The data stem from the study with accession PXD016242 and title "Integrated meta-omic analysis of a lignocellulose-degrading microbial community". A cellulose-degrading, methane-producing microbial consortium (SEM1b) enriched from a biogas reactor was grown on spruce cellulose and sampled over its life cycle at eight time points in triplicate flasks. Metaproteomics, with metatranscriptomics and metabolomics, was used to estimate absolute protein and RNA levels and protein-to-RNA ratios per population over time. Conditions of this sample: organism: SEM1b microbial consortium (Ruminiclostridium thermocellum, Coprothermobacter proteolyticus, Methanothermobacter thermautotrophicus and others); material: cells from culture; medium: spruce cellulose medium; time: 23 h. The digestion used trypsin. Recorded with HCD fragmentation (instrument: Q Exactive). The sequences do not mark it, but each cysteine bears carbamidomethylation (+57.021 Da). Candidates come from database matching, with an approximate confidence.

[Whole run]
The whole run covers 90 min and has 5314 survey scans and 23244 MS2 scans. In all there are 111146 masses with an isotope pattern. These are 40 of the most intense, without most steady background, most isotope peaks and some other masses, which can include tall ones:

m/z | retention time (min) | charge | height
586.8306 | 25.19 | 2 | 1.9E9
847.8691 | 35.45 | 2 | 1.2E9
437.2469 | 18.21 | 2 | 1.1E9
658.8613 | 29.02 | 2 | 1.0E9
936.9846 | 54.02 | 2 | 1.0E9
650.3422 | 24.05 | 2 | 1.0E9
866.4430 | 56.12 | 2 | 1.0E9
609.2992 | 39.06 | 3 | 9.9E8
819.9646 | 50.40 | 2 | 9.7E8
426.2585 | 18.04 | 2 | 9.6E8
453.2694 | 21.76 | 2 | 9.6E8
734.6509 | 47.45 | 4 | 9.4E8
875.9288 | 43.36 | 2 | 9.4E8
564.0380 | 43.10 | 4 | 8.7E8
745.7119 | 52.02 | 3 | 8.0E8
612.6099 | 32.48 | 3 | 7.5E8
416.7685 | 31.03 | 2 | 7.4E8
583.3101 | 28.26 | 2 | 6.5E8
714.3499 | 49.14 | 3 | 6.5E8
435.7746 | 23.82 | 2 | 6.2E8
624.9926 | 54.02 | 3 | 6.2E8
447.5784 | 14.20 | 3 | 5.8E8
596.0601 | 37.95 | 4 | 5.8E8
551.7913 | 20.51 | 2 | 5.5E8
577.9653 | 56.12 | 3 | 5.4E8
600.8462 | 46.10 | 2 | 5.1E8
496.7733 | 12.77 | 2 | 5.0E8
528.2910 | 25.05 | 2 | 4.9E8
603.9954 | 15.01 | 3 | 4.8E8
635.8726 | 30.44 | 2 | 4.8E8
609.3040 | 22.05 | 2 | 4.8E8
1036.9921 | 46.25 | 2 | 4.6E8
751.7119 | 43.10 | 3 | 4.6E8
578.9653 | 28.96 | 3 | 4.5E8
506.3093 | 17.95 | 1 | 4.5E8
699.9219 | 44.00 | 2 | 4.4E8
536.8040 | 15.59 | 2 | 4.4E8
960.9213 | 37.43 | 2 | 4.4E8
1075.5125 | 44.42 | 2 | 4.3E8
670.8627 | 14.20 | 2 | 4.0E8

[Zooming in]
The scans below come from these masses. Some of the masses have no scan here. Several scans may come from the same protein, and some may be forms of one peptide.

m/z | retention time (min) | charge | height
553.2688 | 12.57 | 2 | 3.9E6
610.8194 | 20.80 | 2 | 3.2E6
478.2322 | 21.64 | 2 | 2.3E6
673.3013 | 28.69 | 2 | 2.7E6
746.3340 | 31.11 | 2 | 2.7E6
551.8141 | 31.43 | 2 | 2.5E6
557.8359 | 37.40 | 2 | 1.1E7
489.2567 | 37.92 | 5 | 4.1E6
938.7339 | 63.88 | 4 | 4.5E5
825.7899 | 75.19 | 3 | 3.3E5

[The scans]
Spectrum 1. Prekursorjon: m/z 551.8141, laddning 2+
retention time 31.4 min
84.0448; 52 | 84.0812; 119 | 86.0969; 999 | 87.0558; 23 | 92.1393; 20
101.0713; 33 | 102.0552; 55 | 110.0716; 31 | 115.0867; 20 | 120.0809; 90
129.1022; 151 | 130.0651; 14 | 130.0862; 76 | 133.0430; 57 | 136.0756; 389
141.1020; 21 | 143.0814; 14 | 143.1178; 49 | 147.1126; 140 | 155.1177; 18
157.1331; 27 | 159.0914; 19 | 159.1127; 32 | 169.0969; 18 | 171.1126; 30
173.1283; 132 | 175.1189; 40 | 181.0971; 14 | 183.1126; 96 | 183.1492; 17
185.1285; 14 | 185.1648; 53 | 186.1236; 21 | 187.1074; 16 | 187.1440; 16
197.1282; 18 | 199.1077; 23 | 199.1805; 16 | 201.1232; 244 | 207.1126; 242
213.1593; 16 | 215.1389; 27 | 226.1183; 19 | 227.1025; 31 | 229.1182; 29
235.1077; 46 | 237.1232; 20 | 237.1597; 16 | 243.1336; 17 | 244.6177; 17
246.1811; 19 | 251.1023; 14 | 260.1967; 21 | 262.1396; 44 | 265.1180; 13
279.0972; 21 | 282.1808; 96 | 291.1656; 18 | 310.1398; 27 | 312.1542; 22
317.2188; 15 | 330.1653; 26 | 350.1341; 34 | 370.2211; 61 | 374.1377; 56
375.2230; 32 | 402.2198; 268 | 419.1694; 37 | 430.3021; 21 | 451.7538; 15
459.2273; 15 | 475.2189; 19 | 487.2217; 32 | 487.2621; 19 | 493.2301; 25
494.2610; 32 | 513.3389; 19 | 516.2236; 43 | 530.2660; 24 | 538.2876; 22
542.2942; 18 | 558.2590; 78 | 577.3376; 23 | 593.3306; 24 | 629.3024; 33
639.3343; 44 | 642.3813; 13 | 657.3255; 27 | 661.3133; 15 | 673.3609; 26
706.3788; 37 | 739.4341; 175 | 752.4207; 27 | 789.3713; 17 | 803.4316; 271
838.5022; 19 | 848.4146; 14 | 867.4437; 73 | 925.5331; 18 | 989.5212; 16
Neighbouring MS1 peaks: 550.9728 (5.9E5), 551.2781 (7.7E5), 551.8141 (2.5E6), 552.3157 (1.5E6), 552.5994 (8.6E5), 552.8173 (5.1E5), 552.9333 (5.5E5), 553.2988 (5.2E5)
Ion assignments: 147.1126 y1 +K; 246.1811 y2 +V; 317.2188 y3 +A; 430.3021 y4 +L; 577.3376 y5 +M[+15.9949]; 706.3788 y6 +E; 803.4316 y7 +P; 402.2198 y7++; 451.7538 y8++ +V; 201.1232 b2 +LS; 129.1022 y1-H2O; 130.0862 y1-NH3; 513.3389 y5-CH4SO; 642.3813 y6-CH4SO; 739.4341 y7-CH4SO; 370.2211 y7-CH4SO++; 838.5022 y8-CH4SO; 925.5331 y9-CH4SO; 183.1126 b2-H2O; 282.1808 b3-H2O; 173.1283 a2; 143.1178 internal AV-CO; 157.1331 internal LA-CO; 159.1127 internal SV-CO; 169.0969 internal SV-H2O; 171.1126 internal AV; 185.1285 internal LA; 187.1074 internal SV; 197.1282 internal VP; 199.1077 internal PE-CO; 227.1025 internal PE; 374.1377 internal PEM[+15.9949]; 487.2217 internal PEM[+15.9949]L; 558.2590 internal PEM[+15.9949]LA; 657.3255 internal PEM[+15.9949]LAV; 84.0448 immonium E-H2O; 84.0812 immonium K-NH3; 86.0969 immonium L/I; 102.0552 immonium E
Proposed peptide: LSVPEM[+15.9949]LAVK
Match confidence: 99%
Other candidates: n/a
From: GTPase Der (engA, B5Y8P8, Coprothermobacter proteolyticus)
Looks chimeric with: M[+15.9949]RDPLCDESYLLK (3+, m/z 552.60): 260.1967 y2; 419.1694 b3; 516.2236 b4; 629.3024 b5; 752.4207 y6; 867.4437 y7

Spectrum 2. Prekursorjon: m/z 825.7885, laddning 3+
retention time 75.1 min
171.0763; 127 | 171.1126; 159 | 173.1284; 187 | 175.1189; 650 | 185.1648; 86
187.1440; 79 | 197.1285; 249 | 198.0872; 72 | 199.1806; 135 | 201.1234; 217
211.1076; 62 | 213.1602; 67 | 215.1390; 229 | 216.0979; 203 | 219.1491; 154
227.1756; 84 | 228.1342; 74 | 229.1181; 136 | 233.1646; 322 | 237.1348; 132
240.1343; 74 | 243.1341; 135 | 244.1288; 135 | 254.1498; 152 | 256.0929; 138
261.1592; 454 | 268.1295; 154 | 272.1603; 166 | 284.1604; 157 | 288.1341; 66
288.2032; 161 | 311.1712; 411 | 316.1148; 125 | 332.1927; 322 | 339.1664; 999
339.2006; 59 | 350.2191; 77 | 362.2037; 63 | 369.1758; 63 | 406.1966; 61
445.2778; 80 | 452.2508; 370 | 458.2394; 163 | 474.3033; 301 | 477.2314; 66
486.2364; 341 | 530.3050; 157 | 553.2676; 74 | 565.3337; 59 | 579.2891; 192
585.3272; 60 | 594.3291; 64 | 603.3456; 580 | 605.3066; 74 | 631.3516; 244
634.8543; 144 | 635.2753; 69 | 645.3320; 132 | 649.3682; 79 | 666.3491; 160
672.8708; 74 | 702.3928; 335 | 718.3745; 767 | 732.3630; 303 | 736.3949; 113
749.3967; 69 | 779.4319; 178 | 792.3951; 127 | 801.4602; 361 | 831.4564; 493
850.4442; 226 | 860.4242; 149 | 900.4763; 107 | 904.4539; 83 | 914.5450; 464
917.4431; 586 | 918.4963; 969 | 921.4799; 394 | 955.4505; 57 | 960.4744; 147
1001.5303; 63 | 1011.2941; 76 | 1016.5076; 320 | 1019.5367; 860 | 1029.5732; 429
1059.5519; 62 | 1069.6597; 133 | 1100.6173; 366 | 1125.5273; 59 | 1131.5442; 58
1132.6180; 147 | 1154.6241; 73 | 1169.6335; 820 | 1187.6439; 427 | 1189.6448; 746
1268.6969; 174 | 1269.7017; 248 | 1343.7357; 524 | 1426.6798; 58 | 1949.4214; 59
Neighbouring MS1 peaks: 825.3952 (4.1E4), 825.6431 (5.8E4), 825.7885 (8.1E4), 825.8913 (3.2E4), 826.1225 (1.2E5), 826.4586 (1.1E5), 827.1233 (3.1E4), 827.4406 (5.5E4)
Ion assignments: 175.1189 y1 +R; 288.2032 y2 +I; 474.3033 y4 +SV; 603.3456 y5 +E; 718.3745 y6 +D; 831.4564 y7 +L; 918.4963 y8 +S; 1019.5367 y9 +T; 1132.6180 y10 +L; 1189.6448 y11 +G; 339.1664 b3 +[-17.0265]-QQV; 452.2508 b4 +L; 565.3337 b5 +I; 702.3928 b6 +H; 801.4602 b7 +V; 914.5450 b8 +I; 1029.5732 b9 +D; 1100.6173 b10 +A; 1187.6439 b11 +S; 594.3291 b11++; 1343.7357 b13 +VG; 779.4319 b15++ +LT; 1001.5303 b19++; 900.4763 y8-H2O; 1169.6335 b11-H2O; 1268.6969 b12-H2O; 634.8543 b12-H2O++; 311.1712 a3; 171.1126 internal GL; 173.1284 internal SL-CO; 185.1648 internal VL-CO; 187.1440 internal LT-CO; 197.1285 internal LT-H2O; 199.1806 internal LI-CO; 201.1234 internal SL; 213.1602 internal VL; 215.1390 internal LT; 227.1756 internal LI; 228.1342 internal QV; 229.1181 internal ID; 237.1348 internal HV; 244.1288 internal SVG; 254.1498 internal GLT-H2O; 272.1603 internal GLT; 350.2191 internal IHV; 1269.7017 b12-H2O isotope
Proposed peptide: [-17.0265]-QQVLIHVIDASVGLTSLDESVIR
Match confidence: 98%
Other candidates: n/a
From: GTPase Der (engA, B5Y8P8, Coprothermobacter proteolyticus)

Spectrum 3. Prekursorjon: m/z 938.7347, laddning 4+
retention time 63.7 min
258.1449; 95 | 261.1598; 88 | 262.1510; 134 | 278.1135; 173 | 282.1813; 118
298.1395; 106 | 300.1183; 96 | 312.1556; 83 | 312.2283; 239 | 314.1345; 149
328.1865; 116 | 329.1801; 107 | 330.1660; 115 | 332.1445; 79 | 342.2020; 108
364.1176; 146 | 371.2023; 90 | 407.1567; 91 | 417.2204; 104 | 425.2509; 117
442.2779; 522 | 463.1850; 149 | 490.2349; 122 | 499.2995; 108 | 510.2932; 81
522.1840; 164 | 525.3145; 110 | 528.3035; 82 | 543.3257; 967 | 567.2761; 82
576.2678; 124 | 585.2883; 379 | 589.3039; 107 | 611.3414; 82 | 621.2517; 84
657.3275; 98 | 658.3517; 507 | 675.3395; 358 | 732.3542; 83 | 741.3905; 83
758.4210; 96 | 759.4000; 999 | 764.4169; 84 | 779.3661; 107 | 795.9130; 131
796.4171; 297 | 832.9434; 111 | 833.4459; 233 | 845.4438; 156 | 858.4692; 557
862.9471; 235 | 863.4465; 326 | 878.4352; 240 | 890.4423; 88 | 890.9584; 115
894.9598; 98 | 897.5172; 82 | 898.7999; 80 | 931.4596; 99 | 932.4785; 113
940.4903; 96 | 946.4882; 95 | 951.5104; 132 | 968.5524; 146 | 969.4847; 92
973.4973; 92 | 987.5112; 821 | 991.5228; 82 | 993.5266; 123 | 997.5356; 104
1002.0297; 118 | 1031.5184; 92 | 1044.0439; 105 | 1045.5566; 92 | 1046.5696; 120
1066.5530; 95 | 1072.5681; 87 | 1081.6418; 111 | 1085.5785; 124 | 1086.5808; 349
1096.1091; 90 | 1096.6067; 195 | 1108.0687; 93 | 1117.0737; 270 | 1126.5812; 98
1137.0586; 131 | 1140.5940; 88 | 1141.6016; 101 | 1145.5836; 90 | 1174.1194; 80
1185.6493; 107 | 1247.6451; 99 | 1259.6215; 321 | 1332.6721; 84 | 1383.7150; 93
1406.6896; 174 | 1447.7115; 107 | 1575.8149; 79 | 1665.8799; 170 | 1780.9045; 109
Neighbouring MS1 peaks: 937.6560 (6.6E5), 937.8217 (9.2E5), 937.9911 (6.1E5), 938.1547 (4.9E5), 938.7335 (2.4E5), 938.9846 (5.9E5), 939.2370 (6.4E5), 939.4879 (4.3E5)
Ion assignments: 442.2779 y4; 543.3257 y5 +T; 658.3517 y6 +D; 759.4000 y7 +T; 858.4692 y8 +V; 987.5112 y9 +E; 1086.5808 y10 +V; 1185.6493 y11 +V; 1447.7115 y13 +DM[+15.9949]; 1575.8149 y14 +K; 894.9598 y16++ +NV; 951.5104 y17++ +I; 1002.0297 y18++ +T; 1066.5530 y19++ +E; 1117.0737 y20++ +T; 312.2283 b3 +VLV; 528.3035 b5 +SE; 675.3395 b6 +M[+15.9949]; 1031.5184 b10; 1259.6215 b12 +LD; 1406.6896 b13 +F; 425.2509 y4-NH3; 525.3145 y5-H2O; 741.3905 y7-H2O; 371.2023 y7-H2O++; 1383.7150 y13-CH4SO; 1108.0687 y20-H2O++; 510.2932 b5-H2O; 611.3414 b6-CH4SO; 657.3275 b6-H2O; 1126.5812 b11-H2O; 261.1598 internal FI; 312.1556 internal TLD-H2O; 314.1345 internal DTP; 328.1865 internal VVE; 329.1801 internal TIN; 330.1660 internal TLD; 332.1445 internal TET; 364.1176 internal SEM[+15.9949]; 463.1850 internal VSEM[+15.9949]; 490.2349 internal VKDM[+15.9949]; 585.2883 internal PGTTLD
Proposed peptide: VLVSEM[+15.9949]PGTTLDFITETINVKDM[+15.9949]VVEVTDTPGLR
Match confidence: 99%
Other candidates: n/a
From: GTPase Der (engA, B5Y8P8, Coprothermobacter proteolyticus)

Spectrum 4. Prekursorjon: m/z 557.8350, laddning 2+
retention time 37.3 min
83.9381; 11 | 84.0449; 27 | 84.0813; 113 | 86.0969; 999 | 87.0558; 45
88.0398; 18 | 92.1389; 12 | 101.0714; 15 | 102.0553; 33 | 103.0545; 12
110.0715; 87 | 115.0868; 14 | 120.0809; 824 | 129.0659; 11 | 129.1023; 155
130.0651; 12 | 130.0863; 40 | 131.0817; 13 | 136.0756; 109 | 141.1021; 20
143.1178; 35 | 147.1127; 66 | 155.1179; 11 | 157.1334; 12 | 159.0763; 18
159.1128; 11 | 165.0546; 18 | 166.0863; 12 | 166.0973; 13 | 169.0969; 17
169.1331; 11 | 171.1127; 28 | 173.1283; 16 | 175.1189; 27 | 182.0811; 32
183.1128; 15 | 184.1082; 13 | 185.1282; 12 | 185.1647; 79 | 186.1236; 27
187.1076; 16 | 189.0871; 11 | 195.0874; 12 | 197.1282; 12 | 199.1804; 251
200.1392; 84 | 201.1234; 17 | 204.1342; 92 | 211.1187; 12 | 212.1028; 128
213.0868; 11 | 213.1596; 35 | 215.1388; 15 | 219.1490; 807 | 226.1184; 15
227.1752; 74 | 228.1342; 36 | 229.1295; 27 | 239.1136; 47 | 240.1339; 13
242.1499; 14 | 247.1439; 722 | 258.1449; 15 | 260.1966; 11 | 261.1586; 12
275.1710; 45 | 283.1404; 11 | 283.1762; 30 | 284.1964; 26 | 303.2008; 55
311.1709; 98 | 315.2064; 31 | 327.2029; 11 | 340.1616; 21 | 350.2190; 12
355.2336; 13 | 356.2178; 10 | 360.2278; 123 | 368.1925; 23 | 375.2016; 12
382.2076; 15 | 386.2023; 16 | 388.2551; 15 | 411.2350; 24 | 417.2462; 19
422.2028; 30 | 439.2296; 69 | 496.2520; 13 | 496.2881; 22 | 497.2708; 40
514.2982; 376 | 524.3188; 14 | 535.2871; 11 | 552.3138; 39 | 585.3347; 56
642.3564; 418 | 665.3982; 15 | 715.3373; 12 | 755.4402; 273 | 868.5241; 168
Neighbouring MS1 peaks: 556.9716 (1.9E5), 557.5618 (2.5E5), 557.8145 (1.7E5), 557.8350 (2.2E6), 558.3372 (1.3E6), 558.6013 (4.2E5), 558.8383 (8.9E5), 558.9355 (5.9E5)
Ion assignments: 147.1127 y1 +K; 204.1342 y2 +G; 303.2008 y3 +V; 417.2462 y4 +N; 514.2982 y5 +P; 585.3347 y6 +A; 642.3564 y7 +G; 755.4402 y8 +I; 868.5241 y9 +I; 247.1439 b2 +FV; 360.2278 b3 +I; 129.1023 y1-H2O; 130.0863 y1-NH3; 186.1236 y2-H2O; 187.1076 y2-NH3; 497.2708 y5-NH3; 219.1490 a2; 101.0714 internal GA-CO; 129.0659 internal GA; 141.1021 internal AP-CO; 143.1178 internal IG-CO; 169.0969 internal AP; 171.1127 internal IG; 184.1082 internal PN-CO; 185.1647 internal VI-CO; 199.1804 internal II-CO; 212.1028 internal PN; 213.1596 internal VI; 226.1184 internal GAP; 227.1752 internal II; 242.1499 internal IGA; 283.1404 internal APN; 284.1964 internal IIG; 311.1709 internal PNV; 340.1616 internal GAPN; 355.2336 internal IIGA; 368.1925 internal PNVG; 382.2076 internal APNV; 84.0813 immonium K-NH3; 86.0969 immonium L/I; 87.0558 immonium N; 120.0809 immonium F
Proposed peptide: FVIIGAPNVGK
Match confidence: 99%
Other candidates: n/a
From: GTPase Der (engA, B5Y8P8, Coprothermobacter proteolyticus)

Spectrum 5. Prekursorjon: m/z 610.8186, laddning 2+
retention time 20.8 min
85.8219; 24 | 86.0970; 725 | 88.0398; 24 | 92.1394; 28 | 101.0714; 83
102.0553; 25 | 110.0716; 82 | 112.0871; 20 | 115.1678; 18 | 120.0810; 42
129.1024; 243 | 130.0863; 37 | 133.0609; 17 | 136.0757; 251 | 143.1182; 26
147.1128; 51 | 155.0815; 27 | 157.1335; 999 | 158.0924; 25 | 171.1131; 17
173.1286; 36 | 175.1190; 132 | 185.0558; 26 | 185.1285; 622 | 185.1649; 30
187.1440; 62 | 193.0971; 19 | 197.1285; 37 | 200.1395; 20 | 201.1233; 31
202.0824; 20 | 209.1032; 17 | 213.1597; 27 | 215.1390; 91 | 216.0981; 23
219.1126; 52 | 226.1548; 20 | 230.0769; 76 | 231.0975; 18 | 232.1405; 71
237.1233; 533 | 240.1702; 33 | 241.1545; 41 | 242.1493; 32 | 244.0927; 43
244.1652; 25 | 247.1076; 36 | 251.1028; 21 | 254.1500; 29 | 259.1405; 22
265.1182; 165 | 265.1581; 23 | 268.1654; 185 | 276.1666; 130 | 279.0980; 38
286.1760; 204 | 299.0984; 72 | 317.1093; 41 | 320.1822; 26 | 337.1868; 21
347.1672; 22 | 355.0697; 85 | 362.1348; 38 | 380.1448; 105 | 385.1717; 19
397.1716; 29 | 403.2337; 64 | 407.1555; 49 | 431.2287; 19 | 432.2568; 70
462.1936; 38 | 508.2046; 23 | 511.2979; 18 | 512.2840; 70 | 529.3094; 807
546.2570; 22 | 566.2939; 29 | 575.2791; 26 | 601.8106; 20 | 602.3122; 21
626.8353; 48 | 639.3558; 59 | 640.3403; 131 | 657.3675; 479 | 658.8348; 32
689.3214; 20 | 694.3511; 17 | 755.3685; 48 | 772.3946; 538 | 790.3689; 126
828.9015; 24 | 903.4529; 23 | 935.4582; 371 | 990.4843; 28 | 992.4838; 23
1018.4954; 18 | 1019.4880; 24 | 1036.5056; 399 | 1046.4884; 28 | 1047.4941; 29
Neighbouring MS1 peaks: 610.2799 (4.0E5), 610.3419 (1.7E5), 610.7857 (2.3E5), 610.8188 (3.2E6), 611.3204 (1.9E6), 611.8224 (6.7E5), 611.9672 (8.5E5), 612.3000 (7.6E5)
Ion assignments: 175.1190 y1 +R; 276.1666 y2 +T; 432.2568 y4 +GV; 529.3094 y5 +P; 265.1581 y5++; 657.3675 y6 +Q; 772.3946 y7 +D; 935.4582 y8 +Y; 1036.5056 y9 +T; 185.1285 b2 +AL; 286.1760 b3 +T; 158.0924 y1-NH3; 259.1405 y2-NH3; 511.2979 y5-H2O; 512.2840 y5-NH3; 639.3558 y6-H2O; 640.3403 y6-NH3; 320.1822 y6-H2O++; 755.3685 y7-NH3; 1018.4954 y9-H2O; 1019.4880 y9-NH3; 566.2939 y10-H2O++; 268.1654 b3-H2O; 431.2287 b4-H2O; 546.2570 b5-H2O; 157.1335 a2; 601.8106 precursor-H2O++; 155.0815 internal PG; 173.1286 internal VT-CO; 187.1440 internal LT-CO; 197.1285 internal LT-H2O; 201.1233 internal VT; 215.1390 internal LT; 216.0981 internal DQ-CO; 237.1233 internal TY-CO; 244.0927 internal DQ; 247.1076 internal TY-H2O; 251.1028 internal YD-CO; 254.1500 internal PGV; 265.1182 internal TY; 279.0980 internal YD; 362.1348 internal TYD-H2O; 380.1448 internal TYD; 407.1555 internal YDQ; 508.2046 internal TYDQ; 86.0970 immonium L/I; 88.0398 immonium D; 101.0714 immonium Q; 112.0871 immonium R-NH3; 136.0757 immonium Y; 602.3122 precursor-H2O++ isotope
Proposed peptide: ALTYDQPGVTR
Match confidence: 99%
Other candidates: n/a
From: GTPase Der (engA, B5Y8P8, Coprothermobacter proteolyticus)

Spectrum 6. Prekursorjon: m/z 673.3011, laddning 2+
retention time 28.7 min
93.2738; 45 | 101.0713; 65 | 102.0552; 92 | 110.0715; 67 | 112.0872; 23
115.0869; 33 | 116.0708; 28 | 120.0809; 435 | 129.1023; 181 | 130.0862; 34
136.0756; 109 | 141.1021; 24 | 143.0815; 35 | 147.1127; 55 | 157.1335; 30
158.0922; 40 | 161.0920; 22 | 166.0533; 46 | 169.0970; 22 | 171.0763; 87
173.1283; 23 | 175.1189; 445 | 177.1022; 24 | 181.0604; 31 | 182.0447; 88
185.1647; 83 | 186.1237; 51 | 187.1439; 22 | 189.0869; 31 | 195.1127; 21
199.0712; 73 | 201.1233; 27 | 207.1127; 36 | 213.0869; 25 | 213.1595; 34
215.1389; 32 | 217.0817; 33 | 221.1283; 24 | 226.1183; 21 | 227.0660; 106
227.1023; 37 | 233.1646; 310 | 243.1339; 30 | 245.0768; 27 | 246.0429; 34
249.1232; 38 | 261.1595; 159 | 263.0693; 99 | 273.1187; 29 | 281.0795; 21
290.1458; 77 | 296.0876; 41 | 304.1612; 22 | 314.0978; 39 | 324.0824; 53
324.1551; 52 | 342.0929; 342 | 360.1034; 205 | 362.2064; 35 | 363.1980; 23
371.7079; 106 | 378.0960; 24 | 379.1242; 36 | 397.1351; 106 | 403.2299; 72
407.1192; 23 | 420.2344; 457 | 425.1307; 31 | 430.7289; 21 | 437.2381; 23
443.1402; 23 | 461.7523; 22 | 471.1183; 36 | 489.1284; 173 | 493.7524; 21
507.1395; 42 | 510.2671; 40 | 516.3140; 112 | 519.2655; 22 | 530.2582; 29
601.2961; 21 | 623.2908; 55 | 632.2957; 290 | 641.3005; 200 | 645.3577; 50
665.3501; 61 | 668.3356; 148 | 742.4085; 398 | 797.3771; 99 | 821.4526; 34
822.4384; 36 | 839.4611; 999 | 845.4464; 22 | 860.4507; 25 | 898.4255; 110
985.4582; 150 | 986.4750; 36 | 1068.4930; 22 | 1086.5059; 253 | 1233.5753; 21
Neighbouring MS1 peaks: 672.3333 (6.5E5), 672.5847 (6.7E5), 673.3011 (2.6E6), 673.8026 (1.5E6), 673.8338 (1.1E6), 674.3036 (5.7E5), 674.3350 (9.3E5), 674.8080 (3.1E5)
Ion assignments: 175.1189 y1 +R; 290.1458 y2 +D; 403.2299 y3 +L; 516.3140 y4 +L; 645.3577 y5 +E; 742.4085 y6 +P; 371.7079 y6++; 839.4611 y7 +P; 420.2344 y7++; 493.7524 y8++ +M[+15.9949]; 245.0768 b2 +ED; 360.1034 b3 +D; 507.1395 b4 +M[+15.9949]; 158.0922 y1-NH3; 273.1187 y2-NH3; 363.1980 y6-NH3++; 821.4526 y7-H2O; 822.4384 y7-NH3; 461.7523 y8-CH4SO++; 227.0660 b2-H2O; 342.0929 b3-H2O; 443.1402 b4-CH4SO; 489.1284 b4-H2O; 102.0552 a1; 217.0817 a2; 641.3005 precursor-CH4SO++; 195.1127 internal PP; 215.1389 internal EL-CO; 227.1023 internal PE; 243.1339 internal EL; 263.0693 internal DM[+15.9949]; 324.1551 internal PPE; 378.0960 internal DDM[+15.9949]; 437.2381 internal PPEL; 665.3501 internal PPELLD; 112.0872 immonium R-NH3
Proposed peptide: EDDM[+15.9949]PPELLDR
Match confidence: 75%
Other candidates: n/a

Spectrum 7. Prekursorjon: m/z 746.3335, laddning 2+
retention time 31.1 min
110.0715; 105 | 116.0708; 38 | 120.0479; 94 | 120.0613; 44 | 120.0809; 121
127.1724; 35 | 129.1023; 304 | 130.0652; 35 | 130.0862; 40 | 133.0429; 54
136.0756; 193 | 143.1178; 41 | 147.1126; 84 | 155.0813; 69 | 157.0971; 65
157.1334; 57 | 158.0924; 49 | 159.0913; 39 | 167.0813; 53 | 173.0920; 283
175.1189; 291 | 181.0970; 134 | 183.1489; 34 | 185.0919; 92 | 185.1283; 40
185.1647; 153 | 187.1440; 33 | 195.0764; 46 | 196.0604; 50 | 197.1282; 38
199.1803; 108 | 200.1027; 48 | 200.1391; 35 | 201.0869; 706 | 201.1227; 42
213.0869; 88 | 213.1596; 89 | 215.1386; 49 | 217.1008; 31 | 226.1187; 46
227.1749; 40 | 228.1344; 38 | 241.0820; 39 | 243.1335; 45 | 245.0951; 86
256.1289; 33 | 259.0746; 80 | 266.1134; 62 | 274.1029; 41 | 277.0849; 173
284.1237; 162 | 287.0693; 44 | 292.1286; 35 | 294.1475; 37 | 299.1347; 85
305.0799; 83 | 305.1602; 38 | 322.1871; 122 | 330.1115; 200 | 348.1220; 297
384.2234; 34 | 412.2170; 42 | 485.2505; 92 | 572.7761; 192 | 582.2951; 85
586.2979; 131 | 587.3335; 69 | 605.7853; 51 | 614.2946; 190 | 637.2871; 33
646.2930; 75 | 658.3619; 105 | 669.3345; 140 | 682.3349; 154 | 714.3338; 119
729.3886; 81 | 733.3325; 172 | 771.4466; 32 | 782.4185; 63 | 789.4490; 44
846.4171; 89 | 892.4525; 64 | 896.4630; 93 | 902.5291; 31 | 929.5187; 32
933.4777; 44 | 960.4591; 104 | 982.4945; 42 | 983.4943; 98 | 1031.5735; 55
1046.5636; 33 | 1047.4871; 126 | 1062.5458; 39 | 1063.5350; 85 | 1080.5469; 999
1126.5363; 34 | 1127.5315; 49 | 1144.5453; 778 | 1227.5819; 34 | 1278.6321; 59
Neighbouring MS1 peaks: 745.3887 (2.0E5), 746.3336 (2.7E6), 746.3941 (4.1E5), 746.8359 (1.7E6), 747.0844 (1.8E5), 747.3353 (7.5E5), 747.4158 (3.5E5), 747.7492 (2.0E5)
Ion assignments: 175.1189 y1 +R; 322.1871 y2 +F; 485.2505 y3 +Y; 586.2979 y4 +T; 733.3325 y5 +M[+15.9949]; 846.4171 y6 +I; 960.4591 y7 +N; 1047.4871 y8 +S; 1144.5453 y9 +P; 572.7761 y9++; 646.2930 y10++ +M[+15.9949]; 201.0869 b2 +AE; 348.1220 b3 +M[+15.9949]; 158.0924 y1-NH3; 305.1602 y2-NH3; 669.3345 y5-CH4SO; 782.4185 y6-CH4SO; 896.4630 y7-CH4SO; 983.4943 y8-CH4SO; 1080.5469 y9-CH4SO; 1126.5363 y9-H2O; 1227.5819 y10-CH4SO; 614.2946 y10-CH4SO++; 637.2871 y10-H2O++; 284.1237 b3-CH4SO; 330.1115 b3-H2O; 173.0920 a2; 714.3338 precursor-CH4SO++; 299.1347 internal PSN; 412.2170 internal PSNI; 120.0809 immonium F; 136.0756 immonium Y
Proposed peptide: AEM[+15.9949]PSNIM[+15.9949]TYFR
Match confidence: 99%
Other candidates: n/a
From: GTPase Der (engA, B5Y8P8, Coprothermobacter proteolyticus)
Looks chimeric with: AGPLVGHTEAICTGTLAGANAVR (3+, m/z 746.06): 226.1187 b3; 658.3619 y7; 771.4466 y8; 929.5187 y10; 933.4777 b10; 1046.5636 b11

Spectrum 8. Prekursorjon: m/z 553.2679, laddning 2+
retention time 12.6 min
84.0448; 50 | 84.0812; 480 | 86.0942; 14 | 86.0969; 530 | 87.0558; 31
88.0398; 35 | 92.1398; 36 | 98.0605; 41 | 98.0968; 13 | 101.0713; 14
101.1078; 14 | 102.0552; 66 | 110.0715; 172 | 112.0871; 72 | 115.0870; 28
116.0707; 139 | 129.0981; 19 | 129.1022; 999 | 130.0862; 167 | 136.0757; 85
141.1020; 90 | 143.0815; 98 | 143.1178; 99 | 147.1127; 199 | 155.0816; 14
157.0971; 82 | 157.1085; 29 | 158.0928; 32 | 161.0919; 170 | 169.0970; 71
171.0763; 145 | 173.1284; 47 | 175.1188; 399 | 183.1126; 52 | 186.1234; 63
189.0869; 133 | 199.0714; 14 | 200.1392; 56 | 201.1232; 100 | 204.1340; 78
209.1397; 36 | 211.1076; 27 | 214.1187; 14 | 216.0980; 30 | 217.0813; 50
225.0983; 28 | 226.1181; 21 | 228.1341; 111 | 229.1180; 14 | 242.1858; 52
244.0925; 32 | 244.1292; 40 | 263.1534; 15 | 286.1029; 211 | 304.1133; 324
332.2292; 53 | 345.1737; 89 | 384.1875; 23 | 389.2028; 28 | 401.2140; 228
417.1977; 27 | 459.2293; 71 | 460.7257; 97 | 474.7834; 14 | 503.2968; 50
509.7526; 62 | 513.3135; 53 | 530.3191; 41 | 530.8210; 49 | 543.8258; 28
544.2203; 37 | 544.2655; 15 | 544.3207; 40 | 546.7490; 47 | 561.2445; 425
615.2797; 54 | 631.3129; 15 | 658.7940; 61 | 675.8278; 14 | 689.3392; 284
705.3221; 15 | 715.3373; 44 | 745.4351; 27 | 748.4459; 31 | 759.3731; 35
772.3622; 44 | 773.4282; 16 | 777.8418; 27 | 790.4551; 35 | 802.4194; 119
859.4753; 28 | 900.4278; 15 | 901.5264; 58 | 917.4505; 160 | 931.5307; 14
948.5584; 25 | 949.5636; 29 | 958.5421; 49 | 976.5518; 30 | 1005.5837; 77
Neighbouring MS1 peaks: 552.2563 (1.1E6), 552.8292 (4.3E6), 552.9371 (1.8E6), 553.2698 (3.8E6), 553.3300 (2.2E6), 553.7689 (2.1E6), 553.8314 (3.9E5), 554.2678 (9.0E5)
Ion assignments: none made
Proposed peptide: no reliable match

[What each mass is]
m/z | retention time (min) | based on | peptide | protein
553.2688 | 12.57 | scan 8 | unknown | -
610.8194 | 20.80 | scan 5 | ALTYDQPGVTR | engA
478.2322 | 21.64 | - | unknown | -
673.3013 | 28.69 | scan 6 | EDDM[+15.9949]PPELLDR (uncertain) | -
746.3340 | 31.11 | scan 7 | AEM[+15.9949]PSNIM[+15.9949]TYFR | engA
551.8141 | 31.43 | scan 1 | LSVPEM[+15.9949]LAVK | engA
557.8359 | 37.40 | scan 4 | FVIIGAPNVGK | engA
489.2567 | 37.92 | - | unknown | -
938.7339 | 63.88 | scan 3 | VLVSEM[+15.9949]PGTTLDFITETINVKDM[+15.9949]VVEVTDTPGLR | engA
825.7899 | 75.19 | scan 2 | [-17.0265]-QQVLIHVIDASVGLTSLDESVIR | engA

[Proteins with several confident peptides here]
- Scans 1, 2, 3, 4, 5 and 7: 6 peptides of GTPase Der (engA, B5Y8P8, Coprothermobacter proteolyticus). These scans cover residues 4-14, 27-37, 198-231, 238-247, 256-278 and 393-404 of its 425 residues.